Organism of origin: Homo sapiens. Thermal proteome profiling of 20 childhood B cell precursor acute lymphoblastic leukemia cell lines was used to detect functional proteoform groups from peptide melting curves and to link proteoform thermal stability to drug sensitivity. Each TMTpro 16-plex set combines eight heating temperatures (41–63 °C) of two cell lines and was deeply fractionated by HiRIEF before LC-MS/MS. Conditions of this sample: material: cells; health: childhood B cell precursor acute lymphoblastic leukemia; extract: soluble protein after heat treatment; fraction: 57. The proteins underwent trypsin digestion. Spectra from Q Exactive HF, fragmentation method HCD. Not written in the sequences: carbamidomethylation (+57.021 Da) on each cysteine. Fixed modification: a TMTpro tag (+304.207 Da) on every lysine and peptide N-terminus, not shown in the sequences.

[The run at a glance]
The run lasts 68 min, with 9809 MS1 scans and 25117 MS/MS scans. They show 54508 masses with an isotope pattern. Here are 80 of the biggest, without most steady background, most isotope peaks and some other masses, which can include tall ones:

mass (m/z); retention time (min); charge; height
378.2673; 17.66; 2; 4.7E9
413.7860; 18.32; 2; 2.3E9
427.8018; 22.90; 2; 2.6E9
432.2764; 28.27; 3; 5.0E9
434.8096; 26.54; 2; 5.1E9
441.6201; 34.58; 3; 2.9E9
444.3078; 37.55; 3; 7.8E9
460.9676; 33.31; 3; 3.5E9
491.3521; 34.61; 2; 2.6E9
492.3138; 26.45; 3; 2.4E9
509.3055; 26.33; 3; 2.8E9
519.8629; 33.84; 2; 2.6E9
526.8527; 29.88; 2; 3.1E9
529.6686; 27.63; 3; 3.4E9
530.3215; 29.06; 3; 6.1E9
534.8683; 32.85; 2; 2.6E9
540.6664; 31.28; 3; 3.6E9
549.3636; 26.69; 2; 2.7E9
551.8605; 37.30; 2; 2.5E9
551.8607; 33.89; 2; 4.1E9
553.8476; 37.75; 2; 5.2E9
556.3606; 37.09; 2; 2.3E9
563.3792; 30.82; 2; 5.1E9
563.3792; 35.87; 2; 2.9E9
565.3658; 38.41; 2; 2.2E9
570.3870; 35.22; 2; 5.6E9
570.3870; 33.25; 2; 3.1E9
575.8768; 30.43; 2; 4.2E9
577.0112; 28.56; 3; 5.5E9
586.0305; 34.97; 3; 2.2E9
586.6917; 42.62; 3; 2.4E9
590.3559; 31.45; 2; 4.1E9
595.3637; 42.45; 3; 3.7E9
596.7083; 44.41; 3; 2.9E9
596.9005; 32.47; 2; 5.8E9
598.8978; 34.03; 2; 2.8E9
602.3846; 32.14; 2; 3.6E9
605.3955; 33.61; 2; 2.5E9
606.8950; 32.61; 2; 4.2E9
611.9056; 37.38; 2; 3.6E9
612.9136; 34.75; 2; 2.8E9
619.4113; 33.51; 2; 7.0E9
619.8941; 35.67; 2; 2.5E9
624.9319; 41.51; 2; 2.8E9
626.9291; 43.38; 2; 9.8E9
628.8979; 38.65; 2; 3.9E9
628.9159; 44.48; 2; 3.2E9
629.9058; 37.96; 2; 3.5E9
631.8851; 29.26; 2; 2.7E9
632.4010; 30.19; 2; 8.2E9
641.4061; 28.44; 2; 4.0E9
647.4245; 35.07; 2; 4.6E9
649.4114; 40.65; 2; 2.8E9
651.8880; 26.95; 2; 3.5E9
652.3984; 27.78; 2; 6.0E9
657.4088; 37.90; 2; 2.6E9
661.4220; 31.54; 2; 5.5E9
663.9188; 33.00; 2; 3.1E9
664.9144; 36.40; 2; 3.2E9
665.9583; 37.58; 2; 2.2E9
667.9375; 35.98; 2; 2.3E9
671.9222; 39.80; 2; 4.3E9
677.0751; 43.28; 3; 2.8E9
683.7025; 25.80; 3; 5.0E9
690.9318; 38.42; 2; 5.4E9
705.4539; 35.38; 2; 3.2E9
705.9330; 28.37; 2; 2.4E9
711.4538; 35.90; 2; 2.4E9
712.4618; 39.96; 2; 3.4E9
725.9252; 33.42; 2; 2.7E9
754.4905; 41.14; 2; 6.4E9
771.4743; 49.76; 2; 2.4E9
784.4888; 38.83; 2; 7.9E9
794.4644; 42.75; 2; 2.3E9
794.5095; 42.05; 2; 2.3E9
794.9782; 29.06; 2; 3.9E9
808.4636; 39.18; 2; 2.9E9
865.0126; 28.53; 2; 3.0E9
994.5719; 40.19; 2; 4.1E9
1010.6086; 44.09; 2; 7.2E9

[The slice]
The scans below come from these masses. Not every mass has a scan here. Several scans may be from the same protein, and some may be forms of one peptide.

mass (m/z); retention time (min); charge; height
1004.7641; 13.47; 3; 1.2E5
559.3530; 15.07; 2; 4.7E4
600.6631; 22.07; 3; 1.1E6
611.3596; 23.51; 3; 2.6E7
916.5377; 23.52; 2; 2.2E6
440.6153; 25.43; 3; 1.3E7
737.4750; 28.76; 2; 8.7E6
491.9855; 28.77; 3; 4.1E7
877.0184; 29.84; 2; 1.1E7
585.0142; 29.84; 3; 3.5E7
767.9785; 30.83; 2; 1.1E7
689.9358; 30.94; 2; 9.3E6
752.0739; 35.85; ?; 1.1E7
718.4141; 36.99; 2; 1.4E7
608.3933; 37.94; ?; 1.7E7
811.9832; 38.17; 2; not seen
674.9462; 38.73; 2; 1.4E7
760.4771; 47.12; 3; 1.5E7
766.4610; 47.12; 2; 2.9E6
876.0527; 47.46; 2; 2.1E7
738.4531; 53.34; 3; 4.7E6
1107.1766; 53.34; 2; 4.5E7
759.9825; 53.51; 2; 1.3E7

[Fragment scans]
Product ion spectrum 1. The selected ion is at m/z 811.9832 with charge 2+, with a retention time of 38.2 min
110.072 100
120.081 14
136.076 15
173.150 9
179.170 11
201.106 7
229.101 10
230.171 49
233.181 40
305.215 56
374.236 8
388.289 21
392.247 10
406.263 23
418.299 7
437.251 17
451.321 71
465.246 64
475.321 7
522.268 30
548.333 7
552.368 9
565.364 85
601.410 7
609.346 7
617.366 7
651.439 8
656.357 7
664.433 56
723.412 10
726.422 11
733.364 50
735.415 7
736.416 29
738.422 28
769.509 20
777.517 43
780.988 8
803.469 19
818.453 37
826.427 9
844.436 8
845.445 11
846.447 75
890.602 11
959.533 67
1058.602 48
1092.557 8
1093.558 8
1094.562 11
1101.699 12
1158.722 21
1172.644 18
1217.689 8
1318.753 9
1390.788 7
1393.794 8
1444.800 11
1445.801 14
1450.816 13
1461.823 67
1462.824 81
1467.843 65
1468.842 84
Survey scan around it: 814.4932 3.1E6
Annotation:
451.321: y1
565.364: y2
664.433: y3
777.517: y4
890.602: y5
1101.699: y7
1158.722: y8
465.246: b1
522.268: b2
733.364: b4
846.447: b5
959.533: b6
1058.602: b7
1172.644: b8
548.333: y2-NH3
437.251: a1
818.453: a5
803.469: parent-NH3++
305.215: intact tag
Sequence: CGPNILVNK
Assignment confidence: 99%
Also possible: none
From: Elongation factor-like GTPase 1 (EFL1, Q7Z2Z2)

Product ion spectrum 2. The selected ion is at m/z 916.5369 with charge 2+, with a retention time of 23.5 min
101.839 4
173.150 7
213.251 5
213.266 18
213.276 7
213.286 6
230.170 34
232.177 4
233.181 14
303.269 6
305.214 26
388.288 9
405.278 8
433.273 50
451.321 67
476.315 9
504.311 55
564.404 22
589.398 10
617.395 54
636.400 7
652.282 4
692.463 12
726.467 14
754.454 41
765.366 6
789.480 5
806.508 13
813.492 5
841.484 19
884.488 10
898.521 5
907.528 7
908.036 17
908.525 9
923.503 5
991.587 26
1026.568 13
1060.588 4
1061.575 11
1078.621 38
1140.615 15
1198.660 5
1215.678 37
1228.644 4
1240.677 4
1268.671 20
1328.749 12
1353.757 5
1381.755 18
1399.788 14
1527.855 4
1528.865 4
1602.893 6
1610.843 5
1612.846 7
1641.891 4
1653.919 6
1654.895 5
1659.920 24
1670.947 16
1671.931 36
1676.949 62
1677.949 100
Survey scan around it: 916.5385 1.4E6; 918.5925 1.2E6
Annotation:
451.321: y1
564.404: y2
692.463: y3
806.508: y4
991.587: y6
1078.621: y7
1215.678: y8
1328.749: y9
1399.788: y10
433.273: b1
504.311: b2
617.395: b3
754.454: b4
841.484: b5
1026.568: b7
1140.615: b8
1268.671: b9
1381.755: b10
789.480: y4-NH3
1198.660: y8-NH3
405.278: a1
476.315: a2
589.398: a3
813.492: a5
1240.677: a9
1353.757: a10
907.528: parent-H2O++
305.214: intact tag
Sequence: QALHSGQNQLK
Assignment confidence: 99%
Also possible: none
From: Delta-1-pyrroline-5-carboxylate synthase (ALDH18A1, P54886)

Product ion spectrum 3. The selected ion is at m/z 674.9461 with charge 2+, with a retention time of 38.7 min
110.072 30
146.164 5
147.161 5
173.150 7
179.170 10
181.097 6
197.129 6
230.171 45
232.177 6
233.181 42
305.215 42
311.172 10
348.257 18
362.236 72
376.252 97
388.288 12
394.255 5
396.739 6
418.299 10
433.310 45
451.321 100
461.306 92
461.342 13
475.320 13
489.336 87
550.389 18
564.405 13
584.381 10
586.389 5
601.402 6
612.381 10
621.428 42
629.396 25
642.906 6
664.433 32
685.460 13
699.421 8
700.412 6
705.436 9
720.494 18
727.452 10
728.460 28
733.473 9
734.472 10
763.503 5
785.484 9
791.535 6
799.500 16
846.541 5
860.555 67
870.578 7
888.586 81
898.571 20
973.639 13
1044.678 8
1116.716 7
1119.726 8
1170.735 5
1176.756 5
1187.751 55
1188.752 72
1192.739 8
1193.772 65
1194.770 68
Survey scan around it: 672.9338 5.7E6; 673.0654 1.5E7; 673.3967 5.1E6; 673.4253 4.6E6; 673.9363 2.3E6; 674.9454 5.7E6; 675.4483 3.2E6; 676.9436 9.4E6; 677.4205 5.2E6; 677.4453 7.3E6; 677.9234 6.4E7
Annotation:
451.321: y1
550.389: y2
664.433: y3
763.503: y4
860.555: y5
973.639: y6
376.252: b1
489.336: b2
586.389: b3
685.460: b4
799.500: b5
898.571: b6
433.310: y1-H2O
348.257: a1
461.342: a2
870.578: a6
311.172: internal PVN
305.215: intact tag
Sequence: ALPVNVK
Assignment confidence: 99%
Also possible: none
From: ATP-dependent RNA helicase DHX29 (DHX29, Q7Z478) (or a close relative)

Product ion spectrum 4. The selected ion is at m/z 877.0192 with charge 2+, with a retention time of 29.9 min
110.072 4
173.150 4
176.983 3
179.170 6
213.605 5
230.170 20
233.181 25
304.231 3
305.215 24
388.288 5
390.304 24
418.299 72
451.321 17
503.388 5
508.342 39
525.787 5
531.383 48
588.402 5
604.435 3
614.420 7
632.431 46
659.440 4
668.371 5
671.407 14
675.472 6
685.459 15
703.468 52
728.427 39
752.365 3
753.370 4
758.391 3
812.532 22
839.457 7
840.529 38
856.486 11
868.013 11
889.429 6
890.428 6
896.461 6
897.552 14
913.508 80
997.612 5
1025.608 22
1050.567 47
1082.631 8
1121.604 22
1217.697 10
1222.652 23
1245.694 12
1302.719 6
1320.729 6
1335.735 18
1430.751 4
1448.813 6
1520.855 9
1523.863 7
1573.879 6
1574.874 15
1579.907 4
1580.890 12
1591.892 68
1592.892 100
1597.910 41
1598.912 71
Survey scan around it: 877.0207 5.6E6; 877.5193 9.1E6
Annotation:
451.321: y1
508.342: y2
671.407: y3
728.427: y4
856.486: y5
913.508: y6
1050.567: y7
525.787: y7++
1121.604: y8
1222.652: y9
1335.735: y10
668.371: y10++
418.299: b1
531.383: b2
632.431: b3
703.468: b4
840.529: b5
897.552: b6
1025.608: b7
1082.631: b8
1245.694: b9
1302.719: b10
839.457: y5-NH3
614.420: b3-H2O
685.459: b4-H2O
390.304: a1
503.388: a2
604.435: a3
675.472: a4
812.532: a5
997.612: a7
1217.697: a9
868.013: parent-H2O++
110.072: imm. H
305.215: intact tag
Sequence: LLTAHGQGYGK
Assignment confidence: 99%
Also possible: none
From: Trafficking protein particle complex subunit 12 (TRAPPC12, Q8WVT3)

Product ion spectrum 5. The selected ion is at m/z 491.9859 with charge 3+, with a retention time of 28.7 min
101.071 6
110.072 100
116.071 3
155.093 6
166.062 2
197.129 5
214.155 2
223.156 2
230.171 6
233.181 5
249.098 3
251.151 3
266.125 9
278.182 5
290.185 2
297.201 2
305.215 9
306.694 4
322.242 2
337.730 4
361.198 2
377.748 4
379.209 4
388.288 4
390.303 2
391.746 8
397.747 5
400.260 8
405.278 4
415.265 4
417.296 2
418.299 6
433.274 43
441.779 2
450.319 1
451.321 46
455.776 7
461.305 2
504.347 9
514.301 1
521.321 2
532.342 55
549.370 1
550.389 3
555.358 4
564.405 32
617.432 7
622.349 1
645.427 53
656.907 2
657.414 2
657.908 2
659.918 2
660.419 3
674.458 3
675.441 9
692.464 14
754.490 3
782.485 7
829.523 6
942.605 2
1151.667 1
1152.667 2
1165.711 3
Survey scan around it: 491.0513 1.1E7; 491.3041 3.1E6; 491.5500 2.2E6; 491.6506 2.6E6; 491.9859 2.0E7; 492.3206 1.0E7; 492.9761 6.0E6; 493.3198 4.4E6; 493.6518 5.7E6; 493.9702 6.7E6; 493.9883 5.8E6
Annotation:
451.321: y1
564.405: y2
692.464: y3
829.523: y4
415.265: y4++
942.605: y5
433.274: b1
532.342: b2
645.427: b3
782.485: b4
391.746: b4++
455.776: b5++
675.441: y3-NH3
405.278: a1
504.347: a2
617.432: a3
754.490: a4
223.156: internal LH-CO
251.151: internal LH
266.125: internal HQ
379.209: internal LHQ
101.071: imm. Q
110.072: imm. H
305.215: intact tag
Sequence: QVLHQLK
Assignment confidence: 99%
Also possible: none
From: Centromere/kinetochore protein zw10 homolog (ZW10, O43264)

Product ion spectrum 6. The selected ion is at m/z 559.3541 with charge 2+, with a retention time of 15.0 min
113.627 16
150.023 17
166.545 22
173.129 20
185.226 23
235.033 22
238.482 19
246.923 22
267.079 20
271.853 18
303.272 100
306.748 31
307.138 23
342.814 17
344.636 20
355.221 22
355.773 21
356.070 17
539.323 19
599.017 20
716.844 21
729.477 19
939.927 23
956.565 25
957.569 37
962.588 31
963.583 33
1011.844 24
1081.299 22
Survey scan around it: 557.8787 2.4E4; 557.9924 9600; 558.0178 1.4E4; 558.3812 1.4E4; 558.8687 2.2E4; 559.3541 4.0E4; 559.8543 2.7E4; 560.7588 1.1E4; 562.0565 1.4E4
Annotation: none
Sequence: not identified

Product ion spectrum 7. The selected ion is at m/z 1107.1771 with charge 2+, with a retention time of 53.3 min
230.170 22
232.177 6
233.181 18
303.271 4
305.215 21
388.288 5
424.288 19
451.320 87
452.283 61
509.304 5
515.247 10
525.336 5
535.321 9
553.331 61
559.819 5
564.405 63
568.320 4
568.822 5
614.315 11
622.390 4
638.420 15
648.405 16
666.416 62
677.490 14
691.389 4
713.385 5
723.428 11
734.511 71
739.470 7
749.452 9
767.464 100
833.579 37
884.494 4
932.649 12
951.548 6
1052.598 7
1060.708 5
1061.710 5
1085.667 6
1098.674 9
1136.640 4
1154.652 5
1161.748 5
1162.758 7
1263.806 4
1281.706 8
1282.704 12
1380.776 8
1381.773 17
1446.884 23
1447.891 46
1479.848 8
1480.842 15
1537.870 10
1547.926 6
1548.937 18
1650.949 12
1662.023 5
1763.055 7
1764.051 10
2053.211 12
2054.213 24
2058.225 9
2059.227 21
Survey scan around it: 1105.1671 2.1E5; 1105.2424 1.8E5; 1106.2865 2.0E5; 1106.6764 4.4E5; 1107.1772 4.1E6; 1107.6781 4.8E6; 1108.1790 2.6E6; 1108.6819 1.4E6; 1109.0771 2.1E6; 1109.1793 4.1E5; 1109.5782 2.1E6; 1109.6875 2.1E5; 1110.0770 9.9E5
Annotation:
451.320: y1
564.405: y2
677.490: y3
734.511: y4
833.579: y5
932.649: y6
1060.708: y7
1161.748: y8
1446.884: y11
1547.926: y12
452.283: b1
553.331: b2
666.416: b3
767.464: b4
951.548: b6
1052.598: b7
1281.706: b9
1380.776: b10
1479.848: b11
535.321: b2-H2O
648.405: b3-H2O
749.452: b4-H2O
424.288: a1
525.336: a2
638.420: a3
739.470: a4
515.247: internal PSTTQ
614.315: internal PSTTQV
305.215: intact tag
1061.710: y7 iso1
1162.758: y8 iso1
1282.704: b9 iso1
Sequence: FTITPSTTQVVGILK
Assignment confidence: 99%
Also possible: none
From: F-actin-capping protein subunit alpha-2 (CAPZA2, P47755)

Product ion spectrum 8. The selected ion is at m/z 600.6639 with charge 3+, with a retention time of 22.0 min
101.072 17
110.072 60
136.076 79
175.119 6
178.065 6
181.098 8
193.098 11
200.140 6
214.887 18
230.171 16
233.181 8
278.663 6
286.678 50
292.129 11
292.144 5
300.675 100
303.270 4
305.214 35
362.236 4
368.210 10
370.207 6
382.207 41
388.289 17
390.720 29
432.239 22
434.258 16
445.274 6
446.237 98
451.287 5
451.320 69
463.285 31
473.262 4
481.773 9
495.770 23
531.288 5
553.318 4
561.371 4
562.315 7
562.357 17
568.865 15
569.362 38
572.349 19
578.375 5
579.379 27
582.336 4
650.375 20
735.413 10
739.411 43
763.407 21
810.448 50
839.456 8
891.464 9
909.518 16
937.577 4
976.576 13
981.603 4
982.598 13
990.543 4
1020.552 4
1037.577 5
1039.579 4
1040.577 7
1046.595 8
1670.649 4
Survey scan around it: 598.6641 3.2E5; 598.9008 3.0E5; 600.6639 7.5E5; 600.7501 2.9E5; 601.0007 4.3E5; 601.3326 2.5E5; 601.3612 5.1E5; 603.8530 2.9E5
Annotation:
451.320: y1
579.379: y2
739.411: y3
370.207: y3++
810.448: y4
909.518: y5
1037.577: y6
362.236: b1
463.285: b2
300.675: b3++
763.407: b4
382.207: b4++
891.464: b5
446.237: b5++
990.543: b6
495.770: b6++
531.288: b7++
561.371: y2-H2O
562.357: y2-NH3
1020.552: y6-NH3
445.274: b2-H2O
582.336: b3-H2O
572.349: a3
735.413: a4
292.129: internal YQ
101.072: imm. Q
110.072: imm. H
136.076: imm. Y
305.214: intact tag
Sequence: GTHYQVACQK
Assignment confidence: 99%
Also possible: none
From: DNA primase large subunit (PRIM2, P49643)

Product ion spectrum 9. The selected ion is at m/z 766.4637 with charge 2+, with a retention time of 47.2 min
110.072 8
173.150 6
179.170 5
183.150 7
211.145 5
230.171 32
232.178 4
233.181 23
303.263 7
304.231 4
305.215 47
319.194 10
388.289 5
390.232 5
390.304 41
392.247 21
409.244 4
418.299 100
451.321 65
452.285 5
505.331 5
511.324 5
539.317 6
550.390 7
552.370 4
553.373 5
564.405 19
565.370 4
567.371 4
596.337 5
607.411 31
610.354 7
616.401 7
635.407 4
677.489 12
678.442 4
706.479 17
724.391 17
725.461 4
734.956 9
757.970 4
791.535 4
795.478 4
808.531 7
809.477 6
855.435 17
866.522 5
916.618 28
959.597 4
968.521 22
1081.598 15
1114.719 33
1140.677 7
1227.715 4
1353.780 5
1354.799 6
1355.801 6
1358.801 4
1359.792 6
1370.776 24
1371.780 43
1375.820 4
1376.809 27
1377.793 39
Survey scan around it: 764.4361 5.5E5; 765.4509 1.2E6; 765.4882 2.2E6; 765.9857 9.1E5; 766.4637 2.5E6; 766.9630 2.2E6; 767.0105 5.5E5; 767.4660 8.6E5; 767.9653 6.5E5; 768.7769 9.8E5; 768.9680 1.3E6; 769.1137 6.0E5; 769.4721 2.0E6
Annotation:
451.321: y1
564.405: y2
677.489: y3
808.531: y4
1140.677: y7
392.247: b1
539.317: b2
596.337: b3
724.391: b4
855.435: b5
968.521: b6
1081.598: b7
511.324: a2
305.215: intact tag
Sequence: SFGQMLLK
Assignment confidence: 99%
Also possible: none
From: Centromere/kinetochore protein zw10 homolog (ZW10, O43264)

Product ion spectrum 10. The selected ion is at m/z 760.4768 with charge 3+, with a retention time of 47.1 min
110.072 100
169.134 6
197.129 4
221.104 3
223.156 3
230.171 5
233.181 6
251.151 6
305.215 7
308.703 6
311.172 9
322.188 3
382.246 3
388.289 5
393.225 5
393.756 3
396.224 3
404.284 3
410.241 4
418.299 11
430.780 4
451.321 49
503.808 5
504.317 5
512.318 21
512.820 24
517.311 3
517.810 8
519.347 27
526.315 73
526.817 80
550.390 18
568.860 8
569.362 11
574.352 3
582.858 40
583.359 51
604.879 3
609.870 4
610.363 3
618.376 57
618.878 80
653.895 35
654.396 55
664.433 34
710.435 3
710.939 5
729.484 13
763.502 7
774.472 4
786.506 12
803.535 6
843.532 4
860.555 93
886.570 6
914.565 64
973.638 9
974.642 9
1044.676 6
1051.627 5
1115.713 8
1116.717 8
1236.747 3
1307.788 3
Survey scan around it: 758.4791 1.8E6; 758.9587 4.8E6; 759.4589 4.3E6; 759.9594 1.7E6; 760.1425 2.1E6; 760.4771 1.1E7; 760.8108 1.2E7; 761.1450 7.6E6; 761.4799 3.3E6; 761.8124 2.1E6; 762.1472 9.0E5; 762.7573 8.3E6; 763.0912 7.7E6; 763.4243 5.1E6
Relative to scan 3, the neutral mass is about 930.53 Da heavier. The peaks in common include that scan's y1, y2, y3, y4, y5 and y6.
Annotation:
451.321: y1
550.390: y2
664.433: y3
763.502: y4
860.555: y5
430.780: y5++
973.638: y6
1044.676: y7
1115.713: y8
418.299: b1
519.347: b2
729.484: b4
786.506: b5
914.565: b6
1051.627: b7
526.315: b7++
582.858: b8++
618.376: b9++
653.895: b10++
710.435: b11++
843.532: y5-NH3
517.311: b7-H2O++
886.570: a6
169.134: internal PV-CO
197.129: internal PV
223.156: internal HL-CO
251.151: internal HL
311.172: internal PVN
322.188: internal HLA
393.225: internal HLAA
396.224: internal PLGQ
410.241: internal PVNV
110.072: imm. H
305.215: intact tag
526.817: b7++ iso1
583.359: b8++ iso1
618.878: b9++ iso1
654.396: b10++ iso1
974.642: y6 iso1
1116.717: y8 iso1
Sequence: LTPLGQHLAALPVNVK
Assignment confidence: 99%
Also possible: none
From: ATP-dependent RNA helicase DHX29 (DHX29, Q7Z478)

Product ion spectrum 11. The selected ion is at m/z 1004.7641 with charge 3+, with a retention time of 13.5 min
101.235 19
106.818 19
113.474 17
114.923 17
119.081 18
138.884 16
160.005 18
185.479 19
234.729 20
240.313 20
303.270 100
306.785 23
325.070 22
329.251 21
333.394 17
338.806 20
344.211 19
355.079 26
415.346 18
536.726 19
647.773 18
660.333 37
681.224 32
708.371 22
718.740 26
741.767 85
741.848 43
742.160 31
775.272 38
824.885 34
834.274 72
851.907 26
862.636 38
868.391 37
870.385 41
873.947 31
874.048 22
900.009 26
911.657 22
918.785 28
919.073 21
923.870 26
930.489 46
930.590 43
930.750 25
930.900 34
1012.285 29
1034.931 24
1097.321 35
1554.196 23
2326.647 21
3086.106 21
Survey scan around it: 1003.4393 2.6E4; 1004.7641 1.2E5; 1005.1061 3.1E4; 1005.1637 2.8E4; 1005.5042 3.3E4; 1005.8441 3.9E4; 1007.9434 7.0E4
Annotation: none
Sequence: not identified

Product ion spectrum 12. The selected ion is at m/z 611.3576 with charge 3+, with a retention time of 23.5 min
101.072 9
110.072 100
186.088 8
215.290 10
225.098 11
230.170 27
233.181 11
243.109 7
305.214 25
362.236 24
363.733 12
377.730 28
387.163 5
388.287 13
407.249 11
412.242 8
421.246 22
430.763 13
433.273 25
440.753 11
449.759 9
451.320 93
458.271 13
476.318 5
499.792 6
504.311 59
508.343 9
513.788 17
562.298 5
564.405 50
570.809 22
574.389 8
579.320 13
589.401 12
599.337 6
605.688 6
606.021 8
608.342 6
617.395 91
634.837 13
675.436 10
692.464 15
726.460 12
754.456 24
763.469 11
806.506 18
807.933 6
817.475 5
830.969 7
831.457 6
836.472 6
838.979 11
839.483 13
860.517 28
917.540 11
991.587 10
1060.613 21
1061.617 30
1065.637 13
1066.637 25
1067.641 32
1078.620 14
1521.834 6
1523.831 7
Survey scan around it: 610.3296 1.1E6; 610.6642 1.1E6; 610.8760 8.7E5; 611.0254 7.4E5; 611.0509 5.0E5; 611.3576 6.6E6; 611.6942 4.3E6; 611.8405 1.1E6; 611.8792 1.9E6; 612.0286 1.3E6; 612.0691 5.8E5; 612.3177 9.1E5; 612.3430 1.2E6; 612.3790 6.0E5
Same neutral mass as scan 2, in a different charge state and at about the same time. Shared peaks include scan 2's b3, b4, y1, y2, y3, y4, y6 and y7.
Annotation:
451.320: y1
564.405: y2
692.464: y3
806.506: y4
991.587: y6
1078.620: y7
608.342: y8++
433.273: b1
504.311: b2
617.395: b3
754.456: b4
377.730: b4++
421.246: b5++
449.759: b6++
513.788: b7++
570.809: b8++
634.837: b9++
675.436: y3-NH3
917.540: y5-NH3
1060.613: y7-H2O
599.337: y8-H2O++
412.242: b5-H2O++
440.753: b6-H2O++
562.298: b8-NH3++
476.318: a2
589.401: a3
726.460: a4
605.688: parent-NH3+++
186.088: internal GQ
225.098: internal HS
243.109: internal QN
387.163: internal SGQN
101.072: imm. Q
110.072: imm. H
305.214: intact tag
606.021: parent-NH3+++ iso1
Sequence: QALHSGQNQLK
Assignment confidence: 90%
Also possible: none
From: Delta-1-pyrroline-5-carboxylate synthase (ALDH18A1, P54886)

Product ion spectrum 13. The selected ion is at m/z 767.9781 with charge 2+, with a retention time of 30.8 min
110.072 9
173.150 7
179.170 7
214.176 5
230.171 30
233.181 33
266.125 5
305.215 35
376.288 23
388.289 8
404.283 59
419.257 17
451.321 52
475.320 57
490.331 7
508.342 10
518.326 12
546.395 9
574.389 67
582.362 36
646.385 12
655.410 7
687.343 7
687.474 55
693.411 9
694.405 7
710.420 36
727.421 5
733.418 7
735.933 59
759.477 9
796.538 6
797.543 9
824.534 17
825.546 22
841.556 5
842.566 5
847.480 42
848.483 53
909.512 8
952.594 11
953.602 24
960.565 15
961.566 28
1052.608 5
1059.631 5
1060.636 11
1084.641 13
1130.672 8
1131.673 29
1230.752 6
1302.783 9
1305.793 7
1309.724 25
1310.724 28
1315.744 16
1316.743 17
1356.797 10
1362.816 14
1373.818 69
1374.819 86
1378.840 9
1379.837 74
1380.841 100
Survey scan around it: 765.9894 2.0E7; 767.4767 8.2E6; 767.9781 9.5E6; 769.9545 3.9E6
Annotation:
451.321: y1
582.362: y2
710.420: y3
847.480: y4
960.565: y5
1059.631: y6
1130.672: y7
404.283: b1
475.320: b2
574.389: b3
687.474: b4
824.534: b5
952.594: b6
376.288: a1
546.395: a3
796.538: a5
110.072: imm. H
305.215: intact tag
797.543: a5 iso1
848.483: y4 iso1
953.602: b6 iso1
961.566: y5 iso1
1060.636: y6 iso1
1131.673: y7 iso1
Sequence: VAVIHQMK selected as M+1
Assignment confidence: 99%
Also possible: none
From: Elongation factor-like GTPase 1 (EFL1, Q7Z2Z2)

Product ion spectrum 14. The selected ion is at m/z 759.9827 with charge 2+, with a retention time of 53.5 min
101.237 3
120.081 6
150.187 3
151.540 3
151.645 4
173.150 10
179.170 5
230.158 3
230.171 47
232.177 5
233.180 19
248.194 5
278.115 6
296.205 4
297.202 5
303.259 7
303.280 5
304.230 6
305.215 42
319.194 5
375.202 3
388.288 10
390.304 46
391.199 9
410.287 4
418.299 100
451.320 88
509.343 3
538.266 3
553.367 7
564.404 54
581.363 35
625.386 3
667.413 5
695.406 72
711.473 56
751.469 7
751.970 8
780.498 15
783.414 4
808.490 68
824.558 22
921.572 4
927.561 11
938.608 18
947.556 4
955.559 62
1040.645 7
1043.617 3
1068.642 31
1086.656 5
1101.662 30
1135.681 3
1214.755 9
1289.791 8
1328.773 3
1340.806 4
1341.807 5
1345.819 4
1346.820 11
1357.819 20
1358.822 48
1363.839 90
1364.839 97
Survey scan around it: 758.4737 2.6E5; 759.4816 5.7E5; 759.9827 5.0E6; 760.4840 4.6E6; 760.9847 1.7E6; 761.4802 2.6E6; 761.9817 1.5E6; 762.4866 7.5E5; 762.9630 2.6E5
Annotation:
451.320: y1
564.404: y2
711.473: y3
824.558: y4
938.608: y5
1101.662: y6
418.299: b1
581.363: b2
695.406: b3
808.490: b4
955.559: b5
1068.642: b6
921.572: y5-NH3
390.304: a1
553.367: a2
667.413: a3
780.498: a4
927.561: a5
1040.645: a6
751.469: parent-NH3++
278.115: internal YN
375.202: internal NLF
391.199: internal YNL
538.266: internal YNLF
120.081: imm. F
305.215: intact tag
751.970: parent-NH3++ iso1
Sequence: LYNLFLK
Assignment confidence: 99%
Also possible: none
From: Succinate--CoA ligase [GDP-forming] subunit beta, mitochondrial (SUCLG2, Q96I99)

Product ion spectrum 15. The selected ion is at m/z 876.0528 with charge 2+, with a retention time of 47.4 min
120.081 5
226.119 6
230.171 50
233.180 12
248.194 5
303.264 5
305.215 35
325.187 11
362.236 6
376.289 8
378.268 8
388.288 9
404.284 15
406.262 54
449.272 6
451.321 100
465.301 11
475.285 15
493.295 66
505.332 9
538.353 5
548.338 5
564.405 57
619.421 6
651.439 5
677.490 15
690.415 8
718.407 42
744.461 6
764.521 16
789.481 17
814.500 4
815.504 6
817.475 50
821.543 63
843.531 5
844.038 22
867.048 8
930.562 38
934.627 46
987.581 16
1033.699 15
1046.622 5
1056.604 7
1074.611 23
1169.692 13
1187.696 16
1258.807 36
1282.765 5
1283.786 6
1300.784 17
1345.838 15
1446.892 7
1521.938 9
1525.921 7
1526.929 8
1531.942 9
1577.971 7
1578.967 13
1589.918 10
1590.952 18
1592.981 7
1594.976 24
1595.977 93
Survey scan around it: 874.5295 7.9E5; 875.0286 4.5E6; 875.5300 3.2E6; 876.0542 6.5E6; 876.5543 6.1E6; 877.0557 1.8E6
Annotation:
451.321: y1
564.405: y2
677.490: y3
764.521: y4
821.543: y5
934.627: y6
1033.699: y7
1258.807: y9
1345.838: y10
406.262: b1
493.295: b2
718.407: b4
817.475: b5
930.562: b6
987.581: b7
1074.611: b8
1187.696: b9
1300.784: b10
475.285: b2-H2O
1056.604: b8-H2O
1169.692: b9-H2O
1282.765: b10-H2O
378.268: a1
465.301: a2
690.415: a4
789.481: a5
1046.622: a8
867.048: parent-H2O++
226.119: internal PQ
325.187: internal PQV
305.215: intact tag
Sequence: TSPQVLGSILK
Assignment confidence: 99%
Also possible: none
From: FMR1-interacting protein NUFIP2 (NUFIP2, Q7Z417)

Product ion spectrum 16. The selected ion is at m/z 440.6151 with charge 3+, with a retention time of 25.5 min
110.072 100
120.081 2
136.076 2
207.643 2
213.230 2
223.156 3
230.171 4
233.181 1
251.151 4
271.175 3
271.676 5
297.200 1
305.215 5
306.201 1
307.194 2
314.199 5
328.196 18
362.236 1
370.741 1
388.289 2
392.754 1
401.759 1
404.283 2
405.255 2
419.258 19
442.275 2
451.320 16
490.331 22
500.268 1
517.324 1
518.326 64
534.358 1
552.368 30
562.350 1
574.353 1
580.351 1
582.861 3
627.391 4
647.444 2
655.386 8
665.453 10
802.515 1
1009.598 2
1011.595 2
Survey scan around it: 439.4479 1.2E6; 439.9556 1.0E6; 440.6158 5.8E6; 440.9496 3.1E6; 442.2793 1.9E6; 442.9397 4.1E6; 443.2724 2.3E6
Annotation:
451.320: y1
552.368: y2
665.453: y3
802.515: y4
401.759: y4++
362.236: b1
419.258: b2
518.326: b3
655.386: b4
328.196: b4++
534.358: y2-H2O
647.444: y3-H2O
392.754: y4-H2O++
490.331: a3
627.391: a4
223.156: internal HL-CO
251.151: internal HL
110.072: imm. H
305.215: intact tag
Sequence: GGVHLTK
Assignment confidence: 99%
Also possible: none
From: Succinate--CoA ligase [GDP-forming] subunit beta, mitochondrial (SUCLG2, Q96I99)

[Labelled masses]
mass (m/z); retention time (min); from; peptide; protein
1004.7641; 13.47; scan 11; unlabelled; -
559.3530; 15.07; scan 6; unlabelled; -
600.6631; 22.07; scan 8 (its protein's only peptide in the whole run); GTHYQVACQK; PRIM2 (rests on one peptide)
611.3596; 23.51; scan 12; QALHSGQNQLK; ALDH18A1
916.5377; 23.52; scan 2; QALHSGQNQLK; ALDH18A1
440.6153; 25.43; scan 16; GGVHLTK; SUCLG2
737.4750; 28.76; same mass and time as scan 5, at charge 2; QVLHQLK; ZW10
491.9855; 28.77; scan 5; QVLHQLK; ZW10
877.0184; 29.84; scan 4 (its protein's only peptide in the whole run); LLTAHGQGYGK; TRAPPC12 (rests on one peptide)
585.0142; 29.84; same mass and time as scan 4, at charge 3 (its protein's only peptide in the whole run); LLTAHGQGYGK; TRAPPC12 (rests on one peptide)
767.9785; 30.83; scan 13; VAVIHQMK selected as M+1; EFL1
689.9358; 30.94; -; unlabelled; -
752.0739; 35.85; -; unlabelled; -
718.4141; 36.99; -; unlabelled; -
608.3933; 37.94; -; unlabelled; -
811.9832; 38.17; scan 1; CGPNILVNK; EFL1
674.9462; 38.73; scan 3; ALPVNVK; DHX29 (or a close relative)
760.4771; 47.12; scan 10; LTPLGQHLAALPVNVK; DHX29
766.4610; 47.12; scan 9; SFGQMLLK; ZW10
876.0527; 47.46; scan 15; TSPQVLGSILK; NUFIP2
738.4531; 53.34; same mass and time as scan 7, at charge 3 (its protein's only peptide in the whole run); FTITPSTTQVVGILK; CAPZA2 (rests on one peptide)
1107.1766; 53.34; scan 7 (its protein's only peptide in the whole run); FTITPSTTQVVGILK; CAPZA2 (rests on one peptide)
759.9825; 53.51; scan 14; LYNLFLK; SUCLG2

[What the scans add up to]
- Scans 1 and 13: 2 peptides of Elongation factor-like GTPase 1 (EFL1, Q7Z2Z2). These scans cover residues 715-722 and 831-839 of its 1120 residues.
- Scans 3 and 10: 2 peptides of ATP-dependent RNA helicase DHX29 (DHX29, Q7Z478). These scans cover residues 1066-1081 of its 1369 residues. 1 of the peptides could also come from a close relative.
- Scans 5 and 9: 2 peptides of Centromere/kinetochore protein zw10 homolog (ZW10, O43264). These scans cover residues 243-250 and 628-634 of its 779 residues.
- Scans 14 and 16: 2 peptides of Succinate--CoA ligase [GDP-forming] subunit beta, mitochondrial (SUCLG2, Q96I99). These scans cover residues 102-108 and 228-234 of its 432 residues.